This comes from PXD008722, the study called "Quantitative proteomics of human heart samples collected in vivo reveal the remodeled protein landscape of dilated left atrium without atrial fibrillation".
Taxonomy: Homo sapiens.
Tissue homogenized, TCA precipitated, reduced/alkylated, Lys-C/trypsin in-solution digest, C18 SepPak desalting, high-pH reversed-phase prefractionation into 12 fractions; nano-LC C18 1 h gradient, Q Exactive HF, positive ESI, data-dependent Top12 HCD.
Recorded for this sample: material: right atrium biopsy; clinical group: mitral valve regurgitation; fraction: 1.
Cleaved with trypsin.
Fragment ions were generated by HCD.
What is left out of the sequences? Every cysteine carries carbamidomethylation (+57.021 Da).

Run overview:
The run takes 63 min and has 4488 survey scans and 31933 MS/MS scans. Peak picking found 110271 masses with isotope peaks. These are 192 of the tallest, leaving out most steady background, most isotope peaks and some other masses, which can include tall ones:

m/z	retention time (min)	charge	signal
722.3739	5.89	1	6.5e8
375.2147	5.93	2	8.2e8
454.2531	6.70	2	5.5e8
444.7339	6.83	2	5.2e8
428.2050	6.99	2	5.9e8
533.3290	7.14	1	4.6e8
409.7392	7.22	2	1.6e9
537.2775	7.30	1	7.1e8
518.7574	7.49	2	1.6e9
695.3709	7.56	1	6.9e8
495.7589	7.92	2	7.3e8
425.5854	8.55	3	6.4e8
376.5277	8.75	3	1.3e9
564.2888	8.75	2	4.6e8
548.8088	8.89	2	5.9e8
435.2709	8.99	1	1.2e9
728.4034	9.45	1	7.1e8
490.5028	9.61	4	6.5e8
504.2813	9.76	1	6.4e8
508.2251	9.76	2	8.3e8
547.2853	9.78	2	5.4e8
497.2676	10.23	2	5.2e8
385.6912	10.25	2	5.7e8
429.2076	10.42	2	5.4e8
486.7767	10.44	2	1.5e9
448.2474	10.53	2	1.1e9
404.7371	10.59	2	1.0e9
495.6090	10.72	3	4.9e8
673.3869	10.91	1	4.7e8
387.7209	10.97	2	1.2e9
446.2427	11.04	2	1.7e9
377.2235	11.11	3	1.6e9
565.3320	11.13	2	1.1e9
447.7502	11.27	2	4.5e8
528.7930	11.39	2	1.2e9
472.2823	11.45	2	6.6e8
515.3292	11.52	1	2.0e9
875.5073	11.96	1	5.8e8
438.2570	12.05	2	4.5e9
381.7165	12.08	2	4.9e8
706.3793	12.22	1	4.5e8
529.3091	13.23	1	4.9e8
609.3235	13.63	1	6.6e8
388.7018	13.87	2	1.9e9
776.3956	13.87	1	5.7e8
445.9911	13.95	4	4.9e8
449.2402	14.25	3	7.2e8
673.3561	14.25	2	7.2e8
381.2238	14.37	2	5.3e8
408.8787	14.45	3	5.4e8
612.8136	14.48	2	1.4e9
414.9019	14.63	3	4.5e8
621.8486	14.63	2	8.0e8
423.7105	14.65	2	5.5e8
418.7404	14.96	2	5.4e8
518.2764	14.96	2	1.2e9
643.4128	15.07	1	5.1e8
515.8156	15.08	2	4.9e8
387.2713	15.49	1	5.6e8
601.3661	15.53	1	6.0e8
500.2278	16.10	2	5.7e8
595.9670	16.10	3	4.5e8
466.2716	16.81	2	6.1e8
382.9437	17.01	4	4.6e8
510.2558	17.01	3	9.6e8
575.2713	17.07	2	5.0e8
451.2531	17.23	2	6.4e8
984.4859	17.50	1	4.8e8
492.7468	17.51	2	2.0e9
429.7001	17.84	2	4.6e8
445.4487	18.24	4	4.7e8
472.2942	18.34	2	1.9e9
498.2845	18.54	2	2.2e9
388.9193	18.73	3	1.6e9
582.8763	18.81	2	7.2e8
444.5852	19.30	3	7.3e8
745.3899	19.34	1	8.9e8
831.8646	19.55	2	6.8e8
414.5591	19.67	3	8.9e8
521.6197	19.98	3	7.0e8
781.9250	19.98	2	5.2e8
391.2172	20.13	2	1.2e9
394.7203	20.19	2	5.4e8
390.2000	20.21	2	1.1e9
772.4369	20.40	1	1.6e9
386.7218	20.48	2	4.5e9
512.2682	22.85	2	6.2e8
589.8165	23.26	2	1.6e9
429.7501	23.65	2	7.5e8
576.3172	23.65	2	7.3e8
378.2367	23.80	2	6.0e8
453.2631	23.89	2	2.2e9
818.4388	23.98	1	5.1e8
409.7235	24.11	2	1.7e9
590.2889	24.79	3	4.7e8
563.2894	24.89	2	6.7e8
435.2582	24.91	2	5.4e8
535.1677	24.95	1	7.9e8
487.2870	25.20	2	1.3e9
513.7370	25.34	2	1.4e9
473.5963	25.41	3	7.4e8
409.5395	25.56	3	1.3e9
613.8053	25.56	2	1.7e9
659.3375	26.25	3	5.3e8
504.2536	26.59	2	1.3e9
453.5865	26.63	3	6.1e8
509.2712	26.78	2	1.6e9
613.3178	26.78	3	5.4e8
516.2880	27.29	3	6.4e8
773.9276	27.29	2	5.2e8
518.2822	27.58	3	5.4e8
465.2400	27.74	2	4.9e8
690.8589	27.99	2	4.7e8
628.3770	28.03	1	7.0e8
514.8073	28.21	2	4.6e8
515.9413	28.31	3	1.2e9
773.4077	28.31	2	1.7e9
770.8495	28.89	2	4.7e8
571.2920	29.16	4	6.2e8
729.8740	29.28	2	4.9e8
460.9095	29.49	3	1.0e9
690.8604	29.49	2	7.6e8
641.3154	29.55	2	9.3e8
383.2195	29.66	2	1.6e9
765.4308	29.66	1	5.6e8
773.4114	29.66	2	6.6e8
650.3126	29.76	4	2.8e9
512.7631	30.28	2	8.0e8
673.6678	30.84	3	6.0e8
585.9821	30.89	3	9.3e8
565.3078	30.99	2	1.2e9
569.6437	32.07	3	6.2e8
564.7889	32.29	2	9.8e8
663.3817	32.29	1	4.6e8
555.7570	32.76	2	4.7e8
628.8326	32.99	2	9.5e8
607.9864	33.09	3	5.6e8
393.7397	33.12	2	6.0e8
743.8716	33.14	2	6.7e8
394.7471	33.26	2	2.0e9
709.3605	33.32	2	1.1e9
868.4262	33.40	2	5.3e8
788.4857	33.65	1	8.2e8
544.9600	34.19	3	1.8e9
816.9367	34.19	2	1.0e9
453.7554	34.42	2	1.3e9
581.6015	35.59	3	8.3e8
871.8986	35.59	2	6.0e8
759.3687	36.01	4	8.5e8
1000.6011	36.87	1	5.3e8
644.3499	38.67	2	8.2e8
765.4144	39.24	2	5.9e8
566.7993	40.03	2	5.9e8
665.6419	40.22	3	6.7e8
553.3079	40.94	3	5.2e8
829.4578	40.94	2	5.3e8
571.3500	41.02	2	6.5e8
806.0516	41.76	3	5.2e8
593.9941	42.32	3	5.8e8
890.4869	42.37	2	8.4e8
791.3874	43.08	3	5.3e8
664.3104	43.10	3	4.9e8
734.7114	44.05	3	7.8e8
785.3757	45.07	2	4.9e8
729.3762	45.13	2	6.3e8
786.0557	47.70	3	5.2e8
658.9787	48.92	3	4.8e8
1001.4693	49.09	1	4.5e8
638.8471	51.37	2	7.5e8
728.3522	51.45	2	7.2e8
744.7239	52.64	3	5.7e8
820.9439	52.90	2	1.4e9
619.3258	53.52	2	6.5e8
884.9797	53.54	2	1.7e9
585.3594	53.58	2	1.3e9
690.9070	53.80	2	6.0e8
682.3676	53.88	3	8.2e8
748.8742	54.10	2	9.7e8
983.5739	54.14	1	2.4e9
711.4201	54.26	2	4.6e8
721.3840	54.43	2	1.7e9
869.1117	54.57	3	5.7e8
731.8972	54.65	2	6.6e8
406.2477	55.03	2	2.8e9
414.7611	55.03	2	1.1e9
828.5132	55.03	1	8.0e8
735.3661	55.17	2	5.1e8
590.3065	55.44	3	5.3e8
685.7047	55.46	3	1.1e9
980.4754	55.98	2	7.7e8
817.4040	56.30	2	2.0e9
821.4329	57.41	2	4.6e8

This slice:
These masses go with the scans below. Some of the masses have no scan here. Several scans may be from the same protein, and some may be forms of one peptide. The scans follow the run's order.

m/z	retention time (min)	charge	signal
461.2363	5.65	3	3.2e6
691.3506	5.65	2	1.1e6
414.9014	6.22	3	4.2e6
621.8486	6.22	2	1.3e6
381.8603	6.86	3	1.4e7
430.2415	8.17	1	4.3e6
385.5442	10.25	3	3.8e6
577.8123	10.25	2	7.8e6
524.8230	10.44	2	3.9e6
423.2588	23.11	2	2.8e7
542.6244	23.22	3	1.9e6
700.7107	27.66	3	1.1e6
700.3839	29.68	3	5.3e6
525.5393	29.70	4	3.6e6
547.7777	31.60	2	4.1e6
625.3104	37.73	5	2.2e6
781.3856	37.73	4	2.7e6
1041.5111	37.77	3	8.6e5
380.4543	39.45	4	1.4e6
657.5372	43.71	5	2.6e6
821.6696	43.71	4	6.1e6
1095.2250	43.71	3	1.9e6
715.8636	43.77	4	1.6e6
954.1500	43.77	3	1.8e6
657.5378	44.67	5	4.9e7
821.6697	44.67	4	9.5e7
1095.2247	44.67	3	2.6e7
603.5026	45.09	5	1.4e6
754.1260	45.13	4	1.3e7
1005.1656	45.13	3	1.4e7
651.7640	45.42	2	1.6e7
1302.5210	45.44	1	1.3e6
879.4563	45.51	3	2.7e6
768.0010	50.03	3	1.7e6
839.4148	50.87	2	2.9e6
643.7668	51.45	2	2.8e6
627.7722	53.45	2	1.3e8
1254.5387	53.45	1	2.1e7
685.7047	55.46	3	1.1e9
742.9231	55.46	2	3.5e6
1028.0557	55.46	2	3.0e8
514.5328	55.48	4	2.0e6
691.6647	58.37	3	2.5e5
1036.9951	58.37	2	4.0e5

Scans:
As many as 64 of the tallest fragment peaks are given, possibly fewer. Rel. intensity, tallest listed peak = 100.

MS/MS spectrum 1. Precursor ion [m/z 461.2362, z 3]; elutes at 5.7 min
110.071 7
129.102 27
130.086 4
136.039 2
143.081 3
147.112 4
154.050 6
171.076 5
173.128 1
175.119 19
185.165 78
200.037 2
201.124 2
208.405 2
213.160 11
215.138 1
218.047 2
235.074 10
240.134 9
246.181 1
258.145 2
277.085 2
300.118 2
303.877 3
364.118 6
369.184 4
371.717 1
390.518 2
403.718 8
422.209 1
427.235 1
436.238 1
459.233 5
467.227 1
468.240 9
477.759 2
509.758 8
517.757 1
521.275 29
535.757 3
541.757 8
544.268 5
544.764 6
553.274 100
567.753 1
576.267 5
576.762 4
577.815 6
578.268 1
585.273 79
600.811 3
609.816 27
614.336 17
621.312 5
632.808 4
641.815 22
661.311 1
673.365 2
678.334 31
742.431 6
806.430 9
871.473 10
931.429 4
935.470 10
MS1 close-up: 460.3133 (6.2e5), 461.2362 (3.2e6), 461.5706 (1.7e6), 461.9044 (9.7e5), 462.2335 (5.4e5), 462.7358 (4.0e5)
Possible sequences:
#1 VISM[Oxidation]EKGGNM[Oxidation]KR [secure, 99%]
Explained peaks: y1 = 175.12, y5 = 621.31, y6 = 678.33, y7 = 806.43, y7++ = 403.72, y8 = 935.47, y8++ = 468.24, y9++ = 541.76, y10++ = 585.27, y10+++ = 390.52, y11++ = 641.82, b2 = 213.16, b5 = 576.27, y6-CH4SO = 614.34, y6-NH3 = 661.31, y7-CH4SO = 742.43, y7-CH4SO++ = 371.72, y8-CH4SO = 871.47, y8-CH4SO++ = 436.24, y8-H2O++ = 459.23, y9-CH4SO++ = 509.76, y10-CH4SO++ = 553.27, y10-NH3++ = 576.76, y11-CH4SO++ = 609.82, y11-H2O++ = 632.81, a2 = 185.17, internal IS-CO = 173.13, internal IS = 201.12, internal SM[Oxidation] = 235.07, internal EK-H2O = 240.13, internal EK = 258.15, internal M[Oxidation]E = 277.09, internal SM[Oxidation]E = 364.12

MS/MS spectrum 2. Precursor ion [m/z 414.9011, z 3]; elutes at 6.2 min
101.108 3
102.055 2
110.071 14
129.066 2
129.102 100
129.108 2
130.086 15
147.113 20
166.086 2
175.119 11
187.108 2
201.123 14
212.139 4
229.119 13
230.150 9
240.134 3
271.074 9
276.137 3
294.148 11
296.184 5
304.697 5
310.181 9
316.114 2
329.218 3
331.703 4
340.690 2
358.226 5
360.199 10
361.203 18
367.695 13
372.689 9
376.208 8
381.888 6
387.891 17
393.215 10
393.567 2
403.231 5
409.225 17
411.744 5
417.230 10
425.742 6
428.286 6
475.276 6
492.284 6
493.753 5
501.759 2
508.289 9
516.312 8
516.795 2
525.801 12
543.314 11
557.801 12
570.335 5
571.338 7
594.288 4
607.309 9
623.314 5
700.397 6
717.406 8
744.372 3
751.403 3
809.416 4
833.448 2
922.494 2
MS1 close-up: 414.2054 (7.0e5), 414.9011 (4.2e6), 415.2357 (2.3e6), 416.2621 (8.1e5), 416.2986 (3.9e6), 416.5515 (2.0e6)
Possible sequences:
#1 KKIEHDVVM[Oxidation]K [secure, 99%]
Explained peaks: y1 = 147.11, y2 = 294.15, y3 = 393.22, y4 = 492.28, y5 = 607.31, y6 = 744.37, y6++ = 372.69, y8++ = 493.75, y9++ = 557.80, b2++ = 129.10, b6 = 751.40, b6++ = 376.21, b7++ = 425.74, b8++ = 475.28, y1-NH3 = 130.09, y2-CH4SO = 230.15, y2-H2O = 276.14, y3-CH4SO = 329.22, y4-CH4SO = 428.29, y5-CH4SO = 543.31, y6-CH4SO++ = 340.69, y7-CH4SO = 809.42, y8-CH4SO = 922.49, y9-CH4SO++ = 525.80, b5-NH3++ = 310.18, b6-NH3++ = 367.70, b7-NH3 = 833.45, b7-NH3++ = 417.23, a1 = 101.11, prec-CH4SO+++ = 393.57, prec-NH3+++ = 409.23, internal KIEH = 508.29, imm E = 102.06, imm H = 110.07

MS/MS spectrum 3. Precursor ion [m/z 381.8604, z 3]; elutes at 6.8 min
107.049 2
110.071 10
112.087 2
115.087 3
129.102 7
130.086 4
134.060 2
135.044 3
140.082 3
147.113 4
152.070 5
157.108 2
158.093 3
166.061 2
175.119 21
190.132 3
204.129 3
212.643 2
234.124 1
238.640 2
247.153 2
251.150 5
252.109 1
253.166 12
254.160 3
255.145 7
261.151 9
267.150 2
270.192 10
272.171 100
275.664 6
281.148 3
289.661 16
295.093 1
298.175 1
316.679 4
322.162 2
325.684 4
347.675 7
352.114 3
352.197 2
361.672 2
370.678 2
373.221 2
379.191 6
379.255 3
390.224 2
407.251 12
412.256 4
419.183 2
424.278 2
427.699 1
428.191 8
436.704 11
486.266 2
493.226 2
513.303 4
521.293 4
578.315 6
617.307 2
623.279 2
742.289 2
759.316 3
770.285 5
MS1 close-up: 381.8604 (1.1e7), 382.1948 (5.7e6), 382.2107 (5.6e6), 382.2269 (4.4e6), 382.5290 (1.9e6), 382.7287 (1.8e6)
Possible sequences: no reliable match

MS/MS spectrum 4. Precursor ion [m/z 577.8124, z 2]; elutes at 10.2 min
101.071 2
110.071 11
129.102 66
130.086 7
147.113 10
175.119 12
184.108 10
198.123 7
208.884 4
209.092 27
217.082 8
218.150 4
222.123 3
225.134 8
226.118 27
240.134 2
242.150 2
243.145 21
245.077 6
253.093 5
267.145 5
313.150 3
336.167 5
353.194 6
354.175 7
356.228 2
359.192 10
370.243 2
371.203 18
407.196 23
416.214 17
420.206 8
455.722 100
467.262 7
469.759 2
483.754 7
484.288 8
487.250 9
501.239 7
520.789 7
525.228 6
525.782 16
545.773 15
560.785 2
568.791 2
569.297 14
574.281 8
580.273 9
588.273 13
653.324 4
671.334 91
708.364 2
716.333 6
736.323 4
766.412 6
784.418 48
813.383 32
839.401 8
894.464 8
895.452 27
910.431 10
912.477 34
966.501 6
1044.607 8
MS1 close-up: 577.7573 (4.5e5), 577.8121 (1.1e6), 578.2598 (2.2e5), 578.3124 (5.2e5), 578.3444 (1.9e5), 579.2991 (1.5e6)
Possible sequences:
#1 NKQLPSAGPDK [secure, 99%]
Explained peaks: y1 = 147.11, y3 = 359.19, y4 = 416.21, y5 = 487.25, y6 = 574.28, y7 = 671.33, y7++ = 336.17, y8 = 784.42, y9 = 912.48, y10++ = 520.79, b2 = 243.15, b3 = 371.20, b4 = 484.29, y1-H2O = 129.10, y1-NH3 = 130.09, y7-H2O = 653.32, y8-H2O = 766.41, y9-H2O = 894.46, y9-NH3 = 895.45, b2-H2O = 225.13, b2-NH3 = 226.12, b3-H2O = 353.19, b3-NH3 = 354.18, b4-NH3 = 467.26, prec-NH3++ = 569.30, internal QL = 242.15, internal PSAG = 313.15, internal KQL = 370.24, internal PSAGPD = 525.23, imm Q = 101.07

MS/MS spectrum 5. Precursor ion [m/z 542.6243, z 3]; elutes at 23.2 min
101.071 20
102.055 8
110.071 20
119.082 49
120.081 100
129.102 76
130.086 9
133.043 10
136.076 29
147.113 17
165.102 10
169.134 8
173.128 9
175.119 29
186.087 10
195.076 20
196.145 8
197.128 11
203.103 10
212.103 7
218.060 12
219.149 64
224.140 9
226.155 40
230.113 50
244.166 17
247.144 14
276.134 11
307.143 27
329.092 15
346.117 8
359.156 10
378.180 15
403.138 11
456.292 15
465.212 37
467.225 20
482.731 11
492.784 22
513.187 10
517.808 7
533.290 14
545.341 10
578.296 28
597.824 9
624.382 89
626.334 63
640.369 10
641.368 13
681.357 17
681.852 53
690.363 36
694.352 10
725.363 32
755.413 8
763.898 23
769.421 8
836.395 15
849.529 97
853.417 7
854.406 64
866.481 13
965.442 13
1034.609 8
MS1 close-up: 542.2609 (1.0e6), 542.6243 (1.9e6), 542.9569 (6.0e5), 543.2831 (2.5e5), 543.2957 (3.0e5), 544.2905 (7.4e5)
Possible sequences:
#1 VFQGCGQPKPAPALR [secure, 99%]
Explained peaks: y1 = 175.12, y4 = 456.29, y6 = 624.38, y8 = 849.53, y10 = 1034.61, y10++ = 517.81, y11++ = 597.82, y12++ = 626.33, y13++ = 690.36, y14++ = 763.90, b2 = 247.14, y13-NH3++ = 681.85, a2 = 219.15, internal QGC = 346.12, internal QGCG = 403.14, imm Q = 101.07, imm F = 120.08, imm C(cam) = 133.04

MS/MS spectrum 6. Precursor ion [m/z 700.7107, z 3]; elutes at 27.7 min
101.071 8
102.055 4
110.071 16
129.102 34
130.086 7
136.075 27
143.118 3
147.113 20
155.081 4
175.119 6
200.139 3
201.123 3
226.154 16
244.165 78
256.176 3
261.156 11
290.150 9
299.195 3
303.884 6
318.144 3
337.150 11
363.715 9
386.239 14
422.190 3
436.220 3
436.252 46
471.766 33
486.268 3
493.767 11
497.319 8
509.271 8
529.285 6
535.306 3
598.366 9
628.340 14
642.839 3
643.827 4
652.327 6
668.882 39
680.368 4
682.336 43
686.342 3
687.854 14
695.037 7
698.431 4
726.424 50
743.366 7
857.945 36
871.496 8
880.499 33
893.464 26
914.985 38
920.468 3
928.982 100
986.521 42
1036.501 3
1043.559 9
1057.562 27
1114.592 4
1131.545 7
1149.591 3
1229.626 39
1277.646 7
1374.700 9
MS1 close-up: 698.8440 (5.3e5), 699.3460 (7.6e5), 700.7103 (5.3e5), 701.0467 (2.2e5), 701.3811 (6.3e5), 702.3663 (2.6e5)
Possible sequences:
#1 VRIQTQPGYAN[Deamidated]TLRDAAPK [secure, 99%]
Explained peaks: y1 = 147.11, y2 = 244.17, y4 = 386.24, y8 = 871.50, y8++ = 436.25, y9 = 986.52, y9++ = 493.77, y10 = 1057.56, y10++ = 529.29, y12 = 1277.65, y13 = 1374.70, y13++ = 687.85, b2 = 256.18, b4 = 497.32, b5 = 598.37, b6 = 726.42, b6++ = 363.72, b8 = 880.50, b9 = 1043.56, b10 = 1114.59, b11 = 1229.63, b15++ = 857.95, b16++ = 893.46, b17++ = 928.98, y1-H2O = 129.10, y1-NH3 = 130.09, y2-H2O = 226.15, y14-NH3++ = 743.37, b17-NH3++ = 920.47, a6 = 698.43, prec-NH3+++ = 695.04, internal PG = 155.08, internal PGY = 318.14, internal N[Deamidated]TLR = 486.27, imm Q = 101.07, imm Y = 136.08

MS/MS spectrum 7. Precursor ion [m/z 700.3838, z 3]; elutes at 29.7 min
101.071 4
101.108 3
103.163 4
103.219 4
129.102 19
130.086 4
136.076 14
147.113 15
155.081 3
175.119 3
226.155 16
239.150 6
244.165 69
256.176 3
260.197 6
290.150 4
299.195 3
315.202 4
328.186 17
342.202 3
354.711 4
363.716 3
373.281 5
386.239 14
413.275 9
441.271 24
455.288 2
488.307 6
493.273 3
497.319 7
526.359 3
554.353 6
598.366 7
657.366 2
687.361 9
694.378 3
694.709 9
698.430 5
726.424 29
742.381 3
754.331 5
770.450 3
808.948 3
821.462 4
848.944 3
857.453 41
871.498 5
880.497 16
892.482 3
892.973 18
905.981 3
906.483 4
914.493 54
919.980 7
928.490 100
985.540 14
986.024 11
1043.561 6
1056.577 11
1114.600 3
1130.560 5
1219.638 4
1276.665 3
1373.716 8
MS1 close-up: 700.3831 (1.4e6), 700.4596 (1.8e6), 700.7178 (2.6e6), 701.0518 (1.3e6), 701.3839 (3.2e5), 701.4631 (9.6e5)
Against scan 6, this peptide measures about 0.98 Da lighter. Recurring here: scan 6's b6++, b8, b9, b10, y1, y2, y4 and y8. Shifted by that mass, divided by the ion's charge: that scan's b15++ to 857.45, b16++ to 892.97, b17++ to 928.49, y9 to 985.54, y9++ to 493.27.
Possible sequences:
#1 VRIQTQPGYANTLRDAAPK [secure, 99%]
Explained peaks: y1 = 147.11, y2 = 244.17, y3 = 315.20, y4 = 386.24, y6 = 657.37, y7 = 770.45, y8 = 871.50, y9 = 985.54, y9++ = 493.27, y10 = 1056.58, y11 = 1219.64, y12 = 1276.67, y13 = 1373.72, y13++ = 687.36, b2 = 256.18, b4 = 497.32, b5 = 598.37, b6 = 726.42, b6++ = 363.72, b8 = 880.50, b9 = 1043.56, b10 = 1114.60, b15++ = 857.45, b16++ = 892.97, b17++ = 928.49, y1-H2O = 129.10, y1-NH3 = 130.09, y2-H2O = 226.16, y14-H2O++ = 742.38, b2-NH3 = 239.15, b6-H2O++ = 354.71, b15-NH3++ = 848.94, b17-NH3++ = 919.98, a6 = 698.43, prec-H2O+++ = 694.38, prec-NH3+++ = 694.71, internal PG = 155.08, imm Q = 101.07, imm K = 101.11, imm Y = 136.08

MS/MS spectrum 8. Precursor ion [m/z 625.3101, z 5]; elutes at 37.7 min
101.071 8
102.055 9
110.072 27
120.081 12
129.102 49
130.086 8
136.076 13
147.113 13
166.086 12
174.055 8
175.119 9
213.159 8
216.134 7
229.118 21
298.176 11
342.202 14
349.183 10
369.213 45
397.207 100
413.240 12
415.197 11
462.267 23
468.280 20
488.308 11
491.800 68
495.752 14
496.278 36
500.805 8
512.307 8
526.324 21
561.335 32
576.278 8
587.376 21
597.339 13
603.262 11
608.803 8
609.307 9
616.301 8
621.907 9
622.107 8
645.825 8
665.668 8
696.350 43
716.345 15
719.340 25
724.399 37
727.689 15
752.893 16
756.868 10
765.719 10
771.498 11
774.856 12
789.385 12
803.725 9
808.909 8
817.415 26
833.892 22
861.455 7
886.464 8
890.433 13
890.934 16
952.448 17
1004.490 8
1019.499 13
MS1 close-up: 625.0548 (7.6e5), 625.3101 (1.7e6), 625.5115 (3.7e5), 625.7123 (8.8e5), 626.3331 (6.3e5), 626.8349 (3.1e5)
Possible sequences:
#1 VM[Oxidation]KHTTDLDASKITQGQFDEHYVLSSR [secure, 99%]
Explained peaks: y1 = 175.12, y3 = 349.18, y4 = 462.27, y5 = 561.34, y6 = 724.40, y7 = 861.46, y8++ = 495.75, y12++ = 719.34, y14++ = 833.89, y15++ = 890.43, y17+++ = 665.67, y19+++ = 727.69, y21+++ = 803.73, b7++ = 415.20, y13-NH3++ = 774.86, b6-H2O = 696.35, prec-NH3^5 = 621.91, imm Q = 101.07, imm E = 102.06, imm H = 110.07, imm F = 120.08, imm Y = 136.08, prec-NH3^5 isotope = 622.11, y15++ isotope = 890.93

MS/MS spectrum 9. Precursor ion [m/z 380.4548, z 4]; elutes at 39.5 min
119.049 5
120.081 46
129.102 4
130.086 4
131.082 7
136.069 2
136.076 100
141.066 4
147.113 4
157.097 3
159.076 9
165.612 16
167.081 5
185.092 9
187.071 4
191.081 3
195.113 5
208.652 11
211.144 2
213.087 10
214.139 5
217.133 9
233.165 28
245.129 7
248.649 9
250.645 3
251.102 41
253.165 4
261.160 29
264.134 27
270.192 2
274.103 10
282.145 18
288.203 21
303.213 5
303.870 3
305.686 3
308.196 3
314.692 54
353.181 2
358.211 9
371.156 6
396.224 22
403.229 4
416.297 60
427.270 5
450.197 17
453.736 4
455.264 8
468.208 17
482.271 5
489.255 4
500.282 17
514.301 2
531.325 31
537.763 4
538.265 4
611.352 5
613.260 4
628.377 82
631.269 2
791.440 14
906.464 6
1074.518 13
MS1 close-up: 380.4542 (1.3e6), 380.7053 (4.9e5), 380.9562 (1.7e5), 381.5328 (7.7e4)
Possible sequences:
#1 LFPPSADYPDLRK [secure, 99%]
Explained peaks: y1 = 147.11, y2 = 303.21, y3 = 416.30, y3++ = 208.65, y4 = 531.33, y5 = 628.38, y5++ = 314.69, y6 = 791.44, y6++ = 396.22, y7 = 906.46, y7++ = 453.74, y8++ = 489.26, b2 = 261.16, b3 = 358.21, b4 = 455.26, y1-H2O = 129.10, y1-NH3 = 130.09, y4-NH3 = 514.30, y5-NH3 = 611.35, y5-H2O++ = 305.69, a2 = 233.17, a4 = 427.27, internal SA-CO = 131.08, internal SA-H2O = 141.07, internal PS-CO = 157.10, internal SA = 159.08, internal PS-H2O = 167.08, internal PS = 185.09, internal AD = 187.07, internal PP = 195.11, internal PD = 213.09, internal FP-CO = 217.13, internal FP = 245.13, internal PPS-H2O = 264.13, internal LR = 270.19, internal SAD = 274.10, internal PPS = 282.15, internal PPSA = 353.18, internal PSAD = 371.16, internal PPSAD = 468.21, internal PDLR = 482.27, internal PPSADY = 631.27, imm F = 120.08, imm Y = 136.08

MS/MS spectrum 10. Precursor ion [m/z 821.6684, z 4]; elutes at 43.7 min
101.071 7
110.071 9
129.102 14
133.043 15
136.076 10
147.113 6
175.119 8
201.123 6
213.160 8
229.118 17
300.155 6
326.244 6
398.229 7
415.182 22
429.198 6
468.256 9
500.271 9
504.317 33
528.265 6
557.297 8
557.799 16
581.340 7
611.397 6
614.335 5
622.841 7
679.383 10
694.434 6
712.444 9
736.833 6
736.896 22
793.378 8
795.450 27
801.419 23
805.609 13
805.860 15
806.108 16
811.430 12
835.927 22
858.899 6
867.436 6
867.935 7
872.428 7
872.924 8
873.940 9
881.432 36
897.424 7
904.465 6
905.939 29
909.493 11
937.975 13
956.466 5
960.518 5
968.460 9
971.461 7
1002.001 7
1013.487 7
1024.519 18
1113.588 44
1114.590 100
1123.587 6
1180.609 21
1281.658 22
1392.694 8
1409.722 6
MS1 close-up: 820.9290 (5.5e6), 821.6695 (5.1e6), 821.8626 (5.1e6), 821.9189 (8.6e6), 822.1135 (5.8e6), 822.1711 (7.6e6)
Possible sequences:
#1 LRNKVTPNGYTLDQ[Deamidated]CIQTGVDNPGHPFIK [probable, 95%]
Explained peaks: y1 = 147.11, y4 = 504.32, y7 = 795.45, y7++ = 398.23, y8 = 909.49, y9 = 1024.52, y10 = 1123.59, y11 = 1180.61, y12 = 1281.66, y13 = 1409.72, b5 = 611.40, b6 = 712.44, b11++ = 622.84, b12++ = 679.38, b13++ = 736.90, b14++ = 801.42, b15++ = 881.43, b16++ = 937.98, b17++ = 1002.00, y1-H2O = 129.10, y13-NH3 = 1392.69, b6-H2O = 694.43, b15-H2O++ = 872.43, b15-NH3++ = 872.92, internal VT = 201.12, internal LD = 229.12, imm Q = 101.07, imm H = 110.07, imm C(cam) = 133.04, imm Y = 136.08

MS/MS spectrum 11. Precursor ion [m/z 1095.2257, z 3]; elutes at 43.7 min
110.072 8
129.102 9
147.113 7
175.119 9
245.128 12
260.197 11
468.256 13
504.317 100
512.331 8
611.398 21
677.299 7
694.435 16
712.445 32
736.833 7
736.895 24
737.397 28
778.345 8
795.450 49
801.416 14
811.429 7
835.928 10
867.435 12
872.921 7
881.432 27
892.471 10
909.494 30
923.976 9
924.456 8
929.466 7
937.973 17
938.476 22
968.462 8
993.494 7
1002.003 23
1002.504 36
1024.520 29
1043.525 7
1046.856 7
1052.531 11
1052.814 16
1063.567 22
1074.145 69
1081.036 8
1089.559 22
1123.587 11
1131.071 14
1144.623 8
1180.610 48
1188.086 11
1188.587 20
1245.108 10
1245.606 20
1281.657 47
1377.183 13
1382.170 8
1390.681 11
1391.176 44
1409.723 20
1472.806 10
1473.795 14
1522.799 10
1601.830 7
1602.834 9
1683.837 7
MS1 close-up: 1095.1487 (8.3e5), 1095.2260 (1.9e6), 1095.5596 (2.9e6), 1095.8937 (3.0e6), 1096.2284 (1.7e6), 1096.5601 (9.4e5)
Same neutral mass as scan 10, at another charge and at about the same time. A modification may sit on another residue here, which would move the fragments between the two sites. The peaks in common include that scan's y4, y7, y8, y9, y10, y11, y12 and y13.
Possible sequences:
#1 LRNKVTPN[Deamidated]GYTLDQCIQTGVDNPGHPFIK [favoured, 70%]
#2 LRNKVTPNGYTLDQ[Deamidated]CIQTGVDNPGHPFIK [outside chance, 30%]
Explained peaks, assuming the first: y1 = 147.11, y2 = 260.20, y4 = 504.32, y7 = 795.45, y8 = 909.49, y9 = 1024.52, y10 = 1123.59, y11 = 1180.61, y12 = 1281.66, y13 = 1409.72, y14 = 1522.80, b4 = 512.33, b5 = 611.40, b6 = 712.45, b14 = 1601.83, b14++ = 801.42, b15++ = 881.43, b16++ = 937.97, b17++ = 1002.00, b18++ = 1052.53, b19++ = 1081.04, b21++ = 1188.09, b22++ = 1245.11, b25++ = 1390.68, y1-H2O = 129.10, y8-NH3 = 892.47, b6-H2O = 694.44, b15-NH3++ = 872.92, b16-NH3++ = 929.47, b17-NH3++ = 993.49, b18-H2O++ = 1043.53, b25-NH3++ = 1382.17, internal PF = 245.13, imm H = 110.07, b16++ isotope = 938.48, b17++ isotope = 1002.50, b21++ isotope = 1188.59, b22++ isotope = 1245.61, b14 isotope = 1602.83

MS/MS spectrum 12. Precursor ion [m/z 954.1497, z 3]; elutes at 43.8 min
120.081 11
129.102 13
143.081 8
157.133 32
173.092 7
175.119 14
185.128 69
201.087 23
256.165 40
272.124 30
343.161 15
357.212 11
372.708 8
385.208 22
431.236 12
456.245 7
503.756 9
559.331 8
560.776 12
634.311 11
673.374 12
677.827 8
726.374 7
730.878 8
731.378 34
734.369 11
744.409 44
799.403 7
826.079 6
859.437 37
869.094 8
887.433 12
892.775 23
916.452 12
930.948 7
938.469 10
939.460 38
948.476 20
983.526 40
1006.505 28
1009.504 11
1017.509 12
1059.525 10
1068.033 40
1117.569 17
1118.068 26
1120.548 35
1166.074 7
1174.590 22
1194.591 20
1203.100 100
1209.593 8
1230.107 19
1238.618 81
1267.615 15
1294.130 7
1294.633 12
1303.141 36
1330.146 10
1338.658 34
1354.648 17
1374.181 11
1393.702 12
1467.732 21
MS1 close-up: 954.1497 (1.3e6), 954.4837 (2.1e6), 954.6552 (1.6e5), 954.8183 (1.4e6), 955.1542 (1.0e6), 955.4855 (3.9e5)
Possible sequences:
#1 LAAEAGNVTRPPTDLSFNFDANKQQR [secure, 99%]
Explained peaks: y1 = 175.12, y3 = 431.24, y4 = 559.33, y5 = 673.37, y6 = 744.41, y6++ = 372.71, y7 = 859.44, y8 = 1006.51, y8++ = 503.76, y9 = 1120.55, y9++ = 560.78, y10 = 1267.62, y10++ = 634.31, y11 = 1354.65, y11++ = 677.83, y12 = 1467.73, y12++ = 734.37, y16++ = 939.46, y17++ = 1017.51, y18++ = 1068.03, y19++ = 1117.57, y20++ = 1174.59, y21++ = 1203.10, y22++ = 1238.62, y23++ = 1303.14, y23+++ = 869.09, y24++ = 1338.66, y24+++ = 892.78, y25++ = 1374.18, y25+++ = 916.45, b2 = 185.13, b3 = 256.17, b4 = 385.21, b5 = 456.25, b8 = 726.37, b10 = 983.53, b14 = 1393.70, y16-NH3++ = 930.95, y18-NH3++ = 1059.53, y20-NH3++ = 1166.07, y21-NH3++ = 1194.59, y22-NH3++ = 1230.11, y23-H2O++ = 1294.13, y23-NH3++ = 1294.63, y24-NH3++ = 1330.15, a2 = 157.13, a4 = 357.21, prec-NH3+++ = 948.48, internal AA = 143.08, internal AE-CO = 173.09, internal AE = 201.09, internal AAE = 272.12, internal AAEA = 343.16, imm F = 120.08, y19++ isotope = 1118.07

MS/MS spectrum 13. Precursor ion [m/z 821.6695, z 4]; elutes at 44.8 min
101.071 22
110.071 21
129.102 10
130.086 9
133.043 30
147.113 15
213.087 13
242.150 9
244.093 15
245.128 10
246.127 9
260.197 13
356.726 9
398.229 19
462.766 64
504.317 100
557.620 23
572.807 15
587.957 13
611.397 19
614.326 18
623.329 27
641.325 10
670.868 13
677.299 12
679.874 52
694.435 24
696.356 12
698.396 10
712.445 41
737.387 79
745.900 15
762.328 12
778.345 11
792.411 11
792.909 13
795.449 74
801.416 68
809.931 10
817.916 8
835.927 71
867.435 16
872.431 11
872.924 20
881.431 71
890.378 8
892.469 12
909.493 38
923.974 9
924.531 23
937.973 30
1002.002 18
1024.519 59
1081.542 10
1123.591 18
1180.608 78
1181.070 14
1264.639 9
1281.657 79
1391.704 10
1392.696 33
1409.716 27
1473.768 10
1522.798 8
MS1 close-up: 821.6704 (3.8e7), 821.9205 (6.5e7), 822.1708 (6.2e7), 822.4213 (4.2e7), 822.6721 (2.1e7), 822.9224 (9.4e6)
The same precursor as scan 10. A modification may sit on another residue here, which would move the fragments between the two sites. Recurring here: that scan's y7, y7++, y8, y9, y10, y11, y12 and y13.
Possible sequences:
#1 LRNKVTPN[Deamidated]GYTLDQCIQTGVDNPGHPFIK [secure, 98%]
Explained peaks: y1 = 147.11, y2 = 260.20, y4 = 504.32, y6 = 698.40, y7 = 795.45, y7++ = 398.23, y8 = 909.49, y9 = 1024.52, y10 = 1123.59, y11 = 1180.61, y12 = 1281.66, y12++ = 641.33, y13 = 1409.72, y14 = 1522.80, b5 = 611.40, b6 = 712.45, b6++ = 356.73, b8 = 924.53, b8++ = 462.77, b10++ = 572.81, b11++ = 623.33, b12++ = 679.87, b13 = 1473.77, b13++ = 737.39, b14++ = 801.42, b15++ = 881.43, b15+++ = 587.96, b16++ = 937.97, b17++ = 1002.00, y1-H2O = 129.10, y1-NH3 = 130.09, y8-NH3 = 892.47, y12-NH3 = 1264.64, y13-H2O = 1391.70, y13-NH3 = 1392.70, y13-H2O++ = 696.36, b6-H2O = 694.44, b11-H2O++ = 614.33, b12-H2O++ = 670.87, b14-H2O++ = 792.41, b14-NH3++ = 792.91, b15-H2O++ = 872.43, b15-NH3++ = 872.92, internal PN[Deamidated] = 213.09, internal IQ = 242.15, internal DQ = 244.09, internal PF = 245.13, imm Q = 101.07, imm H = 110.07, imm C(cam) = 133.04

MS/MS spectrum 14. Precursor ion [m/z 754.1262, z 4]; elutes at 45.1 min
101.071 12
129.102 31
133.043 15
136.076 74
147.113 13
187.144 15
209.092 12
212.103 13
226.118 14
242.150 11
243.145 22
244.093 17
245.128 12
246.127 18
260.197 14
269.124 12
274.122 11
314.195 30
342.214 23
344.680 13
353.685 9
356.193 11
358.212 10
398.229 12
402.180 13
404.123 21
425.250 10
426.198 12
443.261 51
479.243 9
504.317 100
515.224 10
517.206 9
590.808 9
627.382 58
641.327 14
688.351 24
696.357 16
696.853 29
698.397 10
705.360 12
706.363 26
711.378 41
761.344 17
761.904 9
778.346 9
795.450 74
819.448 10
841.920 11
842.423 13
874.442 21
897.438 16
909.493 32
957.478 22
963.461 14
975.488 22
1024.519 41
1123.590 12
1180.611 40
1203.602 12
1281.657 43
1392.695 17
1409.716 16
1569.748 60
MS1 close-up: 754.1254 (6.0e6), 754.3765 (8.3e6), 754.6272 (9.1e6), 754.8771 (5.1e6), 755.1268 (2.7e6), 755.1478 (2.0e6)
Compared with scan 10, this peptide measures about 270.17 Da lighter. The peaks in common include that scan's y7, y7++, y8, y9, y10, y11, y12 and y13.
Possible sequences:
#1 NKVTPNGYTLDQCIQTGVDNPGHPFIK [secure, 99%]
Explained peaks: y1 = 147.11, y2 = 260.20, y4 = 504.32, y6 = 698.40, y7 = 795.45, y7++ = 398.23, y8 = 909.49, y9 = 1024.52, y10 = 1123.59, y11 = 1180.61, y11++ = 590.81, y12 = 1281.66, y12++ = 641.33, y13 = 1409.72, y13++ = 705.36, y14++ = 761.90, y15++ = 841.92, y17++ = 963.46, b2 = 243.15, b3 = 342.21, b4 = 443.26, b7 = 711.38, b7++ = 356.19, b8 = 874.44, b9 = 975.49, b11 = 1203.60, y1-H2O = 129.10, y13-NH3 = 1392.70, y13-H2O++ = 696.36, y13-NH3++ = 696.85, y16-NH3++ = 897.44, b2-NH3 = 226.12, b4-H2O = 425.25, b9-H2O = 957.48, b9-H2O++ = 479.24, internal PN = 212.10, internal IQ = 242.15, internal DQ = 244.09, internal PF = 245.13, internal CI-CO = 246.13, internal PNG = 269.12, internal CI = 274.12, internal PFI = 358.21, internal QCI = 402.18, internal DQC = 404.12, internal VDNP = 426.20, internal LDQC = 517.21, imm Q = 101.07, imm C(cam) = 133.04, imm Y = 136.08, y15++ isotope = 842.42

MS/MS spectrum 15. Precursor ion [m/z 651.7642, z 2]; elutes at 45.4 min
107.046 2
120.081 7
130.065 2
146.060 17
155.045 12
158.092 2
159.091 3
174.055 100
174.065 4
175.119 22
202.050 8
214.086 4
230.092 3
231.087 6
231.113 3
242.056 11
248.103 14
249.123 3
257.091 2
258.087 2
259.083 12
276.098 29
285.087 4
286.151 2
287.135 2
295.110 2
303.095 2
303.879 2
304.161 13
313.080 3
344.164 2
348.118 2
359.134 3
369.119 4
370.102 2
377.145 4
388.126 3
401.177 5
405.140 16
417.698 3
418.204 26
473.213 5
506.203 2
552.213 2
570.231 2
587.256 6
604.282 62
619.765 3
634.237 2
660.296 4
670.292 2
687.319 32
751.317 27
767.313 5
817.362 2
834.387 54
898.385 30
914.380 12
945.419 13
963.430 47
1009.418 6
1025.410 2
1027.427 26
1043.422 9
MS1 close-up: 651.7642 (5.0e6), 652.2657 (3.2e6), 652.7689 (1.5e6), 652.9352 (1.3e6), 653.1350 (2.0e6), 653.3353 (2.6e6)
Possible sequences:
#1 GW[Dioxidation]EFM[Oxidation]WNER [probable, 90%]
Explained peaks: y1 = 175.12, y2 = 304.16, y3 = 418.20, y4 = 604.28, y5 = 751.32, y6 = 898.39, y7 = 1027.43, b2 = 276.10, b3 = 405.14, b4 = 552.21, y1-NH3 = 158.09, y2-H2O = 286.15, y2-NH3 = 287.14, y3-NH3 = 401.18, y4-NH3 = 587.26, y5-CH4SO = 687.32, y6-CH4SO = 834.39, y7-CH4SO = 963.43, y7-H2O = 1009.42, b2-H2O = 258.09, a2 = 248.10, a3 = 377.15, prec-CH4SO++ = 619.77, internal FM[Oxidation] = 295.11, internal W[Dioxidation]E = 348.12, imm F = 120.08, imm W = 159.09

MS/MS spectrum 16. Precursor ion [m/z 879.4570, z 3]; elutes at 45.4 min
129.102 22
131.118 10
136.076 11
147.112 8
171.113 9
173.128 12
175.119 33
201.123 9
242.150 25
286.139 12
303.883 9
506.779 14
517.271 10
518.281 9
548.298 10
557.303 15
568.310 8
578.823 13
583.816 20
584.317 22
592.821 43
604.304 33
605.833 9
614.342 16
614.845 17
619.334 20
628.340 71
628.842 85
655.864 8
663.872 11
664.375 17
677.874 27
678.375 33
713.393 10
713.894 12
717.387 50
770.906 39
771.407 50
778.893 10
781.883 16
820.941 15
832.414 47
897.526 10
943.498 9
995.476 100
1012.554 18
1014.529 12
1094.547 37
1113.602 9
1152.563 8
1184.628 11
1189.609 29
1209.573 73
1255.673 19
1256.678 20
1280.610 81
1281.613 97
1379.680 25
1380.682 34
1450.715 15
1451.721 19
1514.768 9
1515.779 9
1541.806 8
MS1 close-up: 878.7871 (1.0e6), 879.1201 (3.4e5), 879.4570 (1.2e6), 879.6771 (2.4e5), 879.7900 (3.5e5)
Possible sequences:
#1 LQKRGTGGVDTAAVADVYDISNIDR isolated at M+2 [secure, 99%]
Explained peaks: y1 = 175.12, y4 = 517.27, y5 = 604.30, y6 = 717.39, y7 = 832.41, y8 = 995.48, y9 = 1094.55, y10 = 1209.57, y11 = 1280.61, y12 = 1379.68, y13 = 1450.72, b2 = 242.15, b9 = 897.53, b10 = 1012.55, b10++ = 506.78, b11 = 1113.60, b11++ = 557.30, b12 = 1184.63, b12++ = 592.82, b13 = 1255.67, b13++ = 628.34, b14++ = 677.87, b15++ = 713.39, b16++ = 770.91, b11-H2O++ = 548.30, b12-H2O++ = 583.82, b13-H2O++ = 619.33, internal AV = 171.11, internal IS-CO = 173.13, internal IS = 201.12, internal VAD = 286.14, imm Y = 136.08, b12-H2O++ isotope = 584.32, b13++ isotope = 628.84, b14++ isotope = 678.38, b15++ isotope = 713.89, b16++ isotope = 771.41, b13 isotope = 1256.68, y11 isotope = 1281.61, y12 isotope = 1380.68, y13 isotope = 1451.72

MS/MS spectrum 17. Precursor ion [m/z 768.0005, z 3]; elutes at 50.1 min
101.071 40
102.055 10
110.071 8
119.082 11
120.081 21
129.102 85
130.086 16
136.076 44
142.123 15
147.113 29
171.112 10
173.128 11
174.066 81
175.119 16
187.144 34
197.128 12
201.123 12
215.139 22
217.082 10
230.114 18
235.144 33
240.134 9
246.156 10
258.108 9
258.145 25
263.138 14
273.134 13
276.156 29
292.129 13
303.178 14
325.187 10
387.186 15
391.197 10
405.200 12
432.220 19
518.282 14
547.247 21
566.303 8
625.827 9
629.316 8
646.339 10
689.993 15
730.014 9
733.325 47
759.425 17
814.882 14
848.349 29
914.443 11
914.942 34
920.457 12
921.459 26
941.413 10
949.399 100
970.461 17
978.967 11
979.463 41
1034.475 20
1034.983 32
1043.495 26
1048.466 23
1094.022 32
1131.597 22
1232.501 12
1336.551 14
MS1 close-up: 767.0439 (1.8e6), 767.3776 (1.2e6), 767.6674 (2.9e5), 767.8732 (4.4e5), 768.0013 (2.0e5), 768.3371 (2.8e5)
Possible sequences: none found

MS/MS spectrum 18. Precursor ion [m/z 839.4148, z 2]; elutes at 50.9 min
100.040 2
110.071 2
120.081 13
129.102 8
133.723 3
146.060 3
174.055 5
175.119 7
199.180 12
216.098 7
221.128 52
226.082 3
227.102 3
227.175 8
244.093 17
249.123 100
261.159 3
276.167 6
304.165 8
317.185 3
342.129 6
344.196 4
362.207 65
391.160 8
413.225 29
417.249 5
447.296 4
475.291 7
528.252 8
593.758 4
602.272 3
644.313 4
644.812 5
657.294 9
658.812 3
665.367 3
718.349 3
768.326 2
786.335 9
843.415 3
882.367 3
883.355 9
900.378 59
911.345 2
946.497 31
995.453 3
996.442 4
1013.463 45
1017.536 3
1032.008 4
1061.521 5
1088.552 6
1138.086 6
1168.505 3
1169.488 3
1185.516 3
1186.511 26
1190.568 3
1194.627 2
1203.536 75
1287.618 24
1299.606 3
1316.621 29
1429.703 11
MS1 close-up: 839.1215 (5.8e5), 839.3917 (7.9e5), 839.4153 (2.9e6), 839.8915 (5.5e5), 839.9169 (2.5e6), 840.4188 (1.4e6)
Possible sequences:
#1 TFLIW[Trp->Kynurenin]INEEDHTR [probable, 90%]
Explained peaks: y1 = 175.12, y2 = 276.17, y3 = 413.23, y4 = 528.25, y5 = 657.29, y6 = 786.34, y7 = 900.38, y8 = 1013.46, y9 = 1203.54, y9++ = 602.27, y10 = 1316.62, y10++ = 658.81, y11 = 1429.70, b2 = 249.12, b3 = 362.21, b4 = 475.29, b5 = 665.37, y6-H2O = 768.33, y7-H2O = 882.37, y7-NH3 = 883.36, y8-H2O = 995.45, y8-NH3 = 996.44, y9-H2O = 1185.52, y9-NH3 = 1186.51, y9-NH3++ = 593.76, y10-NH3 = 1299.61, b3-H2O = 344.20, a2 = 221.13, a4 = 447.30, internal LI-CO = 199.18, internal NE-CO = 216.10, internal NE-H2O = 226.08, internal LI = 227.18, internal NE = 244.09, internal FL = 261.16, internal IW[Trp->Kynurenin] = 304.17, internal LIW[Trp->Kynurenin] = 417.25, imm H = 110.07, imm F = 120.08

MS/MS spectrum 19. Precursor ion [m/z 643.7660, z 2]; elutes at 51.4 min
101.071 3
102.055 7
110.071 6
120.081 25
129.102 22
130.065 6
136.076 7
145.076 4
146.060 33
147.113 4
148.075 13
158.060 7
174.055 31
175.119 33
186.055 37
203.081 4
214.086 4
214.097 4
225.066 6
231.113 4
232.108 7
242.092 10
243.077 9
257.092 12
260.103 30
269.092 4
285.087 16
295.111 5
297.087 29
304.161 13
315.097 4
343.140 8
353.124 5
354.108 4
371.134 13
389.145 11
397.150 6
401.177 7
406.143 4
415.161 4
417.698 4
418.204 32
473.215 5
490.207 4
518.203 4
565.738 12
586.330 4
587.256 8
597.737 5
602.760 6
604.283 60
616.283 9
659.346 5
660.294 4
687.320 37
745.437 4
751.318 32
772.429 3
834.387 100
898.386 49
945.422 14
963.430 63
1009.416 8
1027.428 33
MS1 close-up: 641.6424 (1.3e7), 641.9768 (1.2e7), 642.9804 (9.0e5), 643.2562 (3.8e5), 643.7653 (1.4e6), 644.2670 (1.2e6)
Compared with scan 15, the neutral mass is about 16.00 Da lighter. The peaks in common include scan 15's y1, y2, y3, y4, y5, y6 and y7. Moved by the same mass: scan 15's b2 to 260.10, b3 to 389.15.
Possible sequences:
#1 GW[Oxidation]EFM[Oxidation]WNER [favoured, 75%]
Explained peaks: y1 = 175.12, y2 = 304.16, y3 = 418.20, y4 = 604.28, y5 = 751.32, y6 = 898.39, y7 = 1027.43, b2 = 260.10, b3 = 389.15, y3-NH3 = 401.18, y4-NH3 = 587.26, y5-CH4SO = 687.32, y6-CH4SO = 834.39, y7-CH4SO = 963.43, y7-H2O = 1009.42, b2-H2O = 242.09, b3-H2O = 371.13, b4-H2O = 518.20, a2 = 232.11, imm E = 102.06, imm F = 120.08

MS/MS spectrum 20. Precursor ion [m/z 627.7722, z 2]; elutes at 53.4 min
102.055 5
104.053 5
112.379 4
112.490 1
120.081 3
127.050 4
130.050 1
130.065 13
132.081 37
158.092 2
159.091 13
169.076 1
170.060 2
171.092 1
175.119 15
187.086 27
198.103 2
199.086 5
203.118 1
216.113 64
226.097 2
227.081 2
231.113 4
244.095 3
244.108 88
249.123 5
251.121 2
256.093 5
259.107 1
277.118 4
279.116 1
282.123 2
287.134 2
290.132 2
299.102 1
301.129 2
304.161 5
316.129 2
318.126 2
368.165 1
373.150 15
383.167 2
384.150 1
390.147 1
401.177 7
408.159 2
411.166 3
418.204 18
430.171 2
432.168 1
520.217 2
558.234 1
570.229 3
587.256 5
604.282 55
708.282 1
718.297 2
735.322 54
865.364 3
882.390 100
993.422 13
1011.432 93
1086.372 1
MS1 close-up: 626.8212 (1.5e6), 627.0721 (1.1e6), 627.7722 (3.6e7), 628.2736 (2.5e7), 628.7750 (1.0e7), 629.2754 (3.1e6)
Compared with scan 15, this peptide measures about 47.98 Da lighter. Recurring here: that scan's y1, y2, y3 and y4.
Possible sequences:
#1 GWEFMWNER [secure, 99%]
Explained peaks: y1 = 175.12, y2 = 304.16, y3 = 418.20, y4 = 604.28, y5 = 735.32, y5++ = 368.17, y6 = 882.39, y7 = 1011.43, b2 = 244.11, b3 = 373.15, b4 = 520.22, y1-NH3 = 158.09, y2-NH3 = 287.13, y3-NH3 = 401.18, y4-NH3 = 587.26, y5-NH3 = 718.30, y6-NH3 = 865.36, y7-H2O = 993.42, b2-H2O = 226.10, a2 = 216.11, internal EF-CO = 249.12, internal FM-CO = 251.12, internal EF-H2O = 259.11, internal EF = 277.12, internal FM = 279.12, internal MW-CO = 290.13, internal WN = 301.13, internal WE = 316.13, internal MW = 318.13, internal EFM-H2O = 390.15, internal EFM = 408.16, internal WNE = 430.17, internal MWN = 432.17, imm E = 102.06, imm M = 104.05, imm F = 120.08, imm W = 159.09

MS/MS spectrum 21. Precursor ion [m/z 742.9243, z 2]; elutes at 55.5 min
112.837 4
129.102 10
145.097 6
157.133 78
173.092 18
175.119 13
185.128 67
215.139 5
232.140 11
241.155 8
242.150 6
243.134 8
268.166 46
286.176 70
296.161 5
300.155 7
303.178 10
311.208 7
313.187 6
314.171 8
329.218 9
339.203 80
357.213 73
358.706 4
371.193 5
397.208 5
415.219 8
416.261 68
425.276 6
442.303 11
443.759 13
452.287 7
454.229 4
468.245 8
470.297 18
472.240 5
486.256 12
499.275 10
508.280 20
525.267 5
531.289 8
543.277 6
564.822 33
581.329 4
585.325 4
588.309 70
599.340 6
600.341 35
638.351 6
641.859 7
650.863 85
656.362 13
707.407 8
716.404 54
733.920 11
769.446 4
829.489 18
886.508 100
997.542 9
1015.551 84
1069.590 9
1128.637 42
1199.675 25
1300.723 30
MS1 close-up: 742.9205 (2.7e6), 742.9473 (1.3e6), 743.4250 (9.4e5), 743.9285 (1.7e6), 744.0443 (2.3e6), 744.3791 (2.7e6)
Possible sequences:
#1 AITALEGLKGDLAGR [secure, 99%]
Explained peaks: y1 = 175.12, y2 = 232.14, y3 = 303.18, y4 = 416.26, y5 = 531.29, y6 = 588.31, y7 = 716.40, y7++ = 358.71, y8 = 829.49, y9 = 886.51, y9++ = 443.76, y10 = 1015.55, y10++ = 508.28, y11 = 1128.64, y11++ = 564.82, y12 = 1199.68, y12++ = 600.34, y13 = 1300.72, y13++ = 650.86, y14++ = 707.41, b2 = 185.13, b3 = 286.18, b4 = 357.21, b5 = 470.30, b6 = 599.34, b7 = 656.36, b8 = 769.45, b11 = 1069.59, y10-H2O = 997.54, y10-H2O++ = 499.28, y13-H2O++ = 641.86, b3-H2O = 268.17, b4-H2O = 339.20, b5-H2O = 452.29, b6-H2O = 581.33, b7-H2O = 638.35, a2 = 157.13, a4 = 329.22, a5 = 442.30, prec-H2O++ = 733.92, internal TA-CO = 145.10, internal TA = 173.09, internal IT = 215.14, internal LAG = 242.15, internal LE = 243.13, internal ALE-H2O = 296.16, internal LEG = 300.16, internal ALE = 314.17, internal ALEG = 371.19, internal TALE = 415.22

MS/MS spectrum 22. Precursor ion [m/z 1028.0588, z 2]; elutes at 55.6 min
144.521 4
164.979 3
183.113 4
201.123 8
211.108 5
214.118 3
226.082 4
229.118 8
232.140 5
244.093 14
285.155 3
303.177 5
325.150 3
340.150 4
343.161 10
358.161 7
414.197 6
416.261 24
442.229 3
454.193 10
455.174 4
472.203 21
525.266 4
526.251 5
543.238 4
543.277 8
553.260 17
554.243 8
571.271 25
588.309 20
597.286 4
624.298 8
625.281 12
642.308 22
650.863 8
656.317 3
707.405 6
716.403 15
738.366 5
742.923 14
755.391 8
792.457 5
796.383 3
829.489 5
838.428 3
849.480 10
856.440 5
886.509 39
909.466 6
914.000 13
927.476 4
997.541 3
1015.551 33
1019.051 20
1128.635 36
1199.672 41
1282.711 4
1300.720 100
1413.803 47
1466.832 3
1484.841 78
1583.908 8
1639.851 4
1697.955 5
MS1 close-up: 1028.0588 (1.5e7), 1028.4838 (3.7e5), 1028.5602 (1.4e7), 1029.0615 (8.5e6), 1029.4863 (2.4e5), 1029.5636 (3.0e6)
Compared with scan 21, this peptide measures about 570.27 Da heavier. The two peak together, so the shorter may have broken off the longer in the ion source. The peaks in common include scan 21's y8, y9, y10, y11, y12, y13, y13++ and y14++. Shifted by that mass: that scan's b2 to 755.39 (b7 here), b3 to 856.44 (b8 here), b4 to 927.48 (b9 here), b11 to 1639.85 (b16 here).
Possible sequences:
#1 EVENVAITALEGLKGDLAGR [secure, 99%]
Explained peaks: y2 = 232.14, y3 = 303.18, y4 = 416.26, y6 = 588.31, y7 = 716.40, y8 = 829.49, y9 = 886.51, y10 = 1015.55, y11 = 1128.64, y12 = 1199.67, y13 = 1300.72, y13++ = 650.86, y14 = 1413.80, y14++ = 707.41, y15 = 1484.84, y15++ = 742.92, y16 = 1583.91, y16++ = 792.46, y17 = 1697.96, y17++ = 849.48, y18++ = 914.00, b2 = 229.12, b3 = 358.16, b4 = 472.20, b5 = 571.27, b6 = 642.31, b7 = 755.39, b8 = 856.44, b9 = 927.48, b16 = 1639.85, y10-H2O = 997.54, y13-H2O = 1282.71, y15-H2O = 1466.83, b2-H2O = 211.11, b3-H2O = 340.15, b4-H2O = 454.19, b4-NH3 = 455.17, b5-H2O = 553.26, b5-NH3 = 554.24, b6-H2O = 624.30, b6-NH3 = 625.28, b7-NH3 = 738.37, b8-H2O = 838.43, b9-H2O = 909.47, a2 = 201.12, a5 = 543.28, prec-H2O++ = 1019.05, internal NV = 214.12, internal EN-H2O = 226.08, internal EN = 244.09, internal NVA = 285.16, internal VEN-H2O = 325.15, internal VEN = 343.16, internal ENVA = 414.20, internal VENV = 442.23

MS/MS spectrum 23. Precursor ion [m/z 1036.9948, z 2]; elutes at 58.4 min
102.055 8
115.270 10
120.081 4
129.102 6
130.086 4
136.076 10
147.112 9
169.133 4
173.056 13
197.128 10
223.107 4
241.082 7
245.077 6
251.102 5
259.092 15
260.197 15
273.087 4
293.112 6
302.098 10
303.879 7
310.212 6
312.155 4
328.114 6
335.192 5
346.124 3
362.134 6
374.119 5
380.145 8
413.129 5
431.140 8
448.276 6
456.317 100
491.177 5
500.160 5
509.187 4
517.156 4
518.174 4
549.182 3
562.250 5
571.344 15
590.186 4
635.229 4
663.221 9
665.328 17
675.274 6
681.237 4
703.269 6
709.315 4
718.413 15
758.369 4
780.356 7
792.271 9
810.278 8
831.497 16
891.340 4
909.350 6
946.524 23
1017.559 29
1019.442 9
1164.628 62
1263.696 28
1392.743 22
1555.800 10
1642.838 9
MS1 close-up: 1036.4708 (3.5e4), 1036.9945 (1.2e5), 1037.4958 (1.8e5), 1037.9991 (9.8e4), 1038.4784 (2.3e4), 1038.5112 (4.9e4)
Possible sequences:
#1 GDEESYEVFADLFDPVIK [probable, 90%]
Explained peaks: y1 = 147.11, y2 = 260.20, y4 = 456.32, y5 = 571.34, y6 = 718.41, y7 = 831.50, y8 = 946.52, y9 = 1017.56, y10 = 1164.63, y11 = 1263.70, y12 = 1392.74, y13 = 1555.80, y14 = 1642.84, b2 = 173.06, b3 = 302.10, b4 = 431.14, b5 = 518.17, b6 = 681.24, b7 = 810.28, b8 = 909.35, y1-H2O = 129.10, y1-NH3 = 130.09, b4-H2O = 413.13, b5-H2O = 500.16, b6-H2O = 663.22, b7-H2O = 792.27, b8-H2O = 891.34, internal PV-CO = 169.13, internal PV = 197.13, internal SY-CO = 223.11, internal EE-H2O = 241.08, internal DE = 245.08, internal SY = 251.10, internal EE = 259.09, internal YE = 293.11, internal PVI = 310.21, internal DPV = 312.16, internal EES-H2O = 328.11, internal EES = 346.12, internal ESY-H2O = 362.13, internal DEE = 374.12, internal ESY = 380.15, internal EESY = 509.19, imm E = 102.06, imm F = 120.08, imm Y = 136.08

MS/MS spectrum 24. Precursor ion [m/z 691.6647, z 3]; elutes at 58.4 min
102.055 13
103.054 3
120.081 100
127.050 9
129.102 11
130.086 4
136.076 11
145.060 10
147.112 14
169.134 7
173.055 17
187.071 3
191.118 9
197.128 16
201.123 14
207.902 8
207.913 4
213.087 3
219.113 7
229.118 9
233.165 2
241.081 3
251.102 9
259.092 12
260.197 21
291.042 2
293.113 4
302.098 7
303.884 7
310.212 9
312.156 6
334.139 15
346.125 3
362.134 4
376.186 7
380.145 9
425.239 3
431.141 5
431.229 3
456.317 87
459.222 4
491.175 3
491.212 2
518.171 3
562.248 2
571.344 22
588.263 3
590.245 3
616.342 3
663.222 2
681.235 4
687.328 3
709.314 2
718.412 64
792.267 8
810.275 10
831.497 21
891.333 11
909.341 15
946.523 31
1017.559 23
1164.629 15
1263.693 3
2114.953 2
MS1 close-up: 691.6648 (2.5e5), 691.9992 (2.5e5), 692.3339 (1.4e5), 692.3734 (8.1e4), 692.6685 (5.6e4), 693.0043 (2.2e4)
The same neutral mass as scan 23, in a different charge state and at about the same time. Recurring here: scan 23's y4, y5, y6, y7, y8, y9, y10 and y11.
Possible sequences:
#1 GDEESYEVFADLFDPVIK [secure, 99%]
Explained peaks: y1 = 147.11, y2 = 260.20, y4 = 456.32, y5 = 571.34, y6 = 718.41, y7 = 831.50, y8 = 946.52, y9 = 1017.56, y10 = 1164.63, y11 = 1263.69, b2 = 173.06, b3 = 302.10, b4 = 431.14, b5 = 518.17, b6 = 681.24, b7 = 810.28, b8 = 909.34, y1-H2O = 129.10, y1-NH3 = 130.09, b6-H2O = 663.22, b7-H2O = 792.27, b8-H2O = 891.33, a2 = 145.06, internal PV-CO = 169.13, internal AD = 187.07, internal FA-CO = 191.12, internal PV = 197.13, internal EV-CO = 201.12, internal DP = 213.09, internal FA = 219.11, internal EV = 229.12, internal EE-H2O = 241.08, internal SY = 251.10, internal EE = 259.09, internal YE = 293.11, internal PVI = 310.21, internal DPV = 312.16, internal FAD = 334.14, internal EES = 346.13, internal ESY-H2O = 362.13, internal EVF = 376.19, internal ESY = 380.15, internal DPVI = 425.24, internal FDPV = 459.22, internal DLFD = 491.21, imm E = 102.06, imm F = 120.08, imm Y = 136.08

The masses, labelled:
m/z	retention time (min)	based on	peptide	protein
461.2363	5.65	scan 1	VISM[Oxidation]EKGGNM[Oxidation]KR	CKMT2 (or a close relative)
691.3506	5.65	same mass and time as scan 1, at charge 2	VISM[Oxidation]EKGGNM[Oxidation]KR	CKMT2 (or a close relative)
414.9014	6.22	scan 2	KKIEHDVVM[Oxidation]K	C19orf53
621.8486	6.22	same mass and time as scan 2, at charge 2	KKIEHDVVM[Oxidation]K	C19orf53
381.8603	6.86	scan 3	not assigned	-
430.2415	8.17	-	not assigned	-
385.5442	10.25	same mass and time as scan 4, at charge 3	NKQLPSAGPDK	ENSA
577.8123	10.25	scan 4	NKQLPSAGPDK	ENSA
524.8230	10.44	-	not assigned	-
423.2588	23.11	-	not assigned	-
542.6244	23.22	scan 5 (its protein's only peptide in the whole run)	VFQGCGQPKPAPALR	GPC6 (rests on one peptide)
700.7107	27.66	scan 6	VRIQTQPGYAN[Deamidated]TLRDAAPK	SLC25A3
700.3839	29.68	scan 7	VRIQTQPGYANTLRDAAPK	SLC25A3
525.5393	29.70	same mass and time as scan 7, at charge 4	VRIQTQPGYANTLRDAAPK	SLC25A3
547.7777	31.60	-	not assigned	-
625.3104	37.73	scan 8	VM[Oxidation]KHTTDLDASKITQGQFDEHYVLSSR	CKMT2
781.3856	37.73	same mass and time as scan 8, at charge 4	VM[Oxidation]KHTTDLDASKITQGQFDEHYVLSSR	CKMT2
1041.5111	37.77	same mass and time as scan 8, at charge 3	VM[Oxidation]KHTTDLDASKITQGQFDEHYVLSSR	CKMT2
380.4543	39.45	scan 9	LFPPSADYPDLRK	CKMT2
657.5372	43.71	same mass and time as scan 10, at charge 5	LRNKVTPNGYTLDQ[Deamidated]CIQTGVDNPGHPFIK	CKMT2
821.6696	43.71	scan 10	LRNKVTPNGYTLDQ[Deamidated]CIQTGVDNPGHPFIK	CKMT2
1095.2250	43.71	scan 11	LRNKVTPN[Deamidated]GYTLDQCIQTGVDNPGHPFIK (site uncertain)	CKMT2
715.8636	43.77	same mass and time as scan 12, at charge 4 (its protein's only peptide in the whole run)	LAAEAGNVTRPPTDLSFNFDANKQQR	DTNB (rests on one peptide)
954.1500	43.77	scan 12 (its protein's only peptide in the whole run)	LAAEAGNVTRPPTDLSFNFDANKQQR	DTNB (rests on one peptide)
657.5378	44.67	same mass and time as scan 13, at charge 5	LRNKVTPN[Deamidated]GYTLDQCIQTGVDNPGHPFIK	CKMT2
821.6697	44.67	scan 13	LRNKVTPN[Deamidated]GYTLDQCIQTGVDNPGHPFIK	CKMT2
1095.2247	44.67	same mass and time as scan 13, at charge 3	LRNKVTPN[Deamidated]GYTLDQCIQTGVDNPGHPFIK	CKMT2
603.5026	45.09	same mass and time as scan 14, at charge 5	NKVTPNGYTLDQCIQTGVDNPGHPFIK	CKMT2
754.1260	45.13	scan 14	NKVTPNGYTLDQCIQTGVDNPGHPFIK	CKMT2
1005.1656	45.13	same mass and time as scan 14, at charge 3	NKVTPNGYTLDQCIQTGVDNPGHPFIK	CKMT2
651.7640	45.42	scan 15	GW[Dioxidation]EFM[Oxidation]WNER	CKMT2 (or a close relative)
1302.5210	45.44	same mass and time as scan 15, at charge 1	GW[Dioxidation]EFM[Oxidation]WNER	CKMT2 (or a close relative)
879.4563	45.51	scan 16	LQKRGTGGVDTAAVADVYDISNIDR isolated at M+2	CKMT2
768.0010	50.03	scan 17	not assigned	-
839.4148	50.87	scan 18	TFLIW[Trp->Kynurenin]INEEDHTR	CKMT2
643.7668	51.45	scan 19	GW[Oxidation]EFM[Oxidation]WNER (uncertain)	CKMT2 (or a close relative), if the peptide is right
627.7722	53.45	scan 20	GWEFMWNER	CKMT2 (or a close relative)
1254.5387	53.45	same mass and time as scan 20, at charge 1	GWEFMWNER	CKMT2 (or a close relative)
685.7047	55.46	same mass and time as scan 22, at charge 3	EVENVAITALEGLKGDLAGR	CKMT2
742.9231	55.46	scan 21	AITALEGLKGDLAGR	CKMT2
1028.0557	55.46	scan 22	EVENVAITALEGLKGDLAGR	CKMT2
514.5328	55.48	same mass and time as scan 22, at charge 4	EVENVAITALEGLKGDLAGR	CKMT2
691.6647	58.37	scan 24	GDEESYEVFADLFDPVIK	CKMT2
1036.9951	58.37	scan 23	GDEESYEVFADLFDPVIK	CKMT2

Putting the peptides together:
- Scans 1, 8, 9, 10, 11, 13, 14, 15, 16, 18, 20, 21, 22, 23 and 24: 11 peptides of Creatine kinase S-type, mitochondrial (CKMT2, P17540). These scans cover residues 47-59, 76-104, 111-128, 138-164, 187-206, 258-282, 302-310 and 351-375 of its 419 residues. 2 of the peptides could also come from a close relative. Scan 19 may belong here too.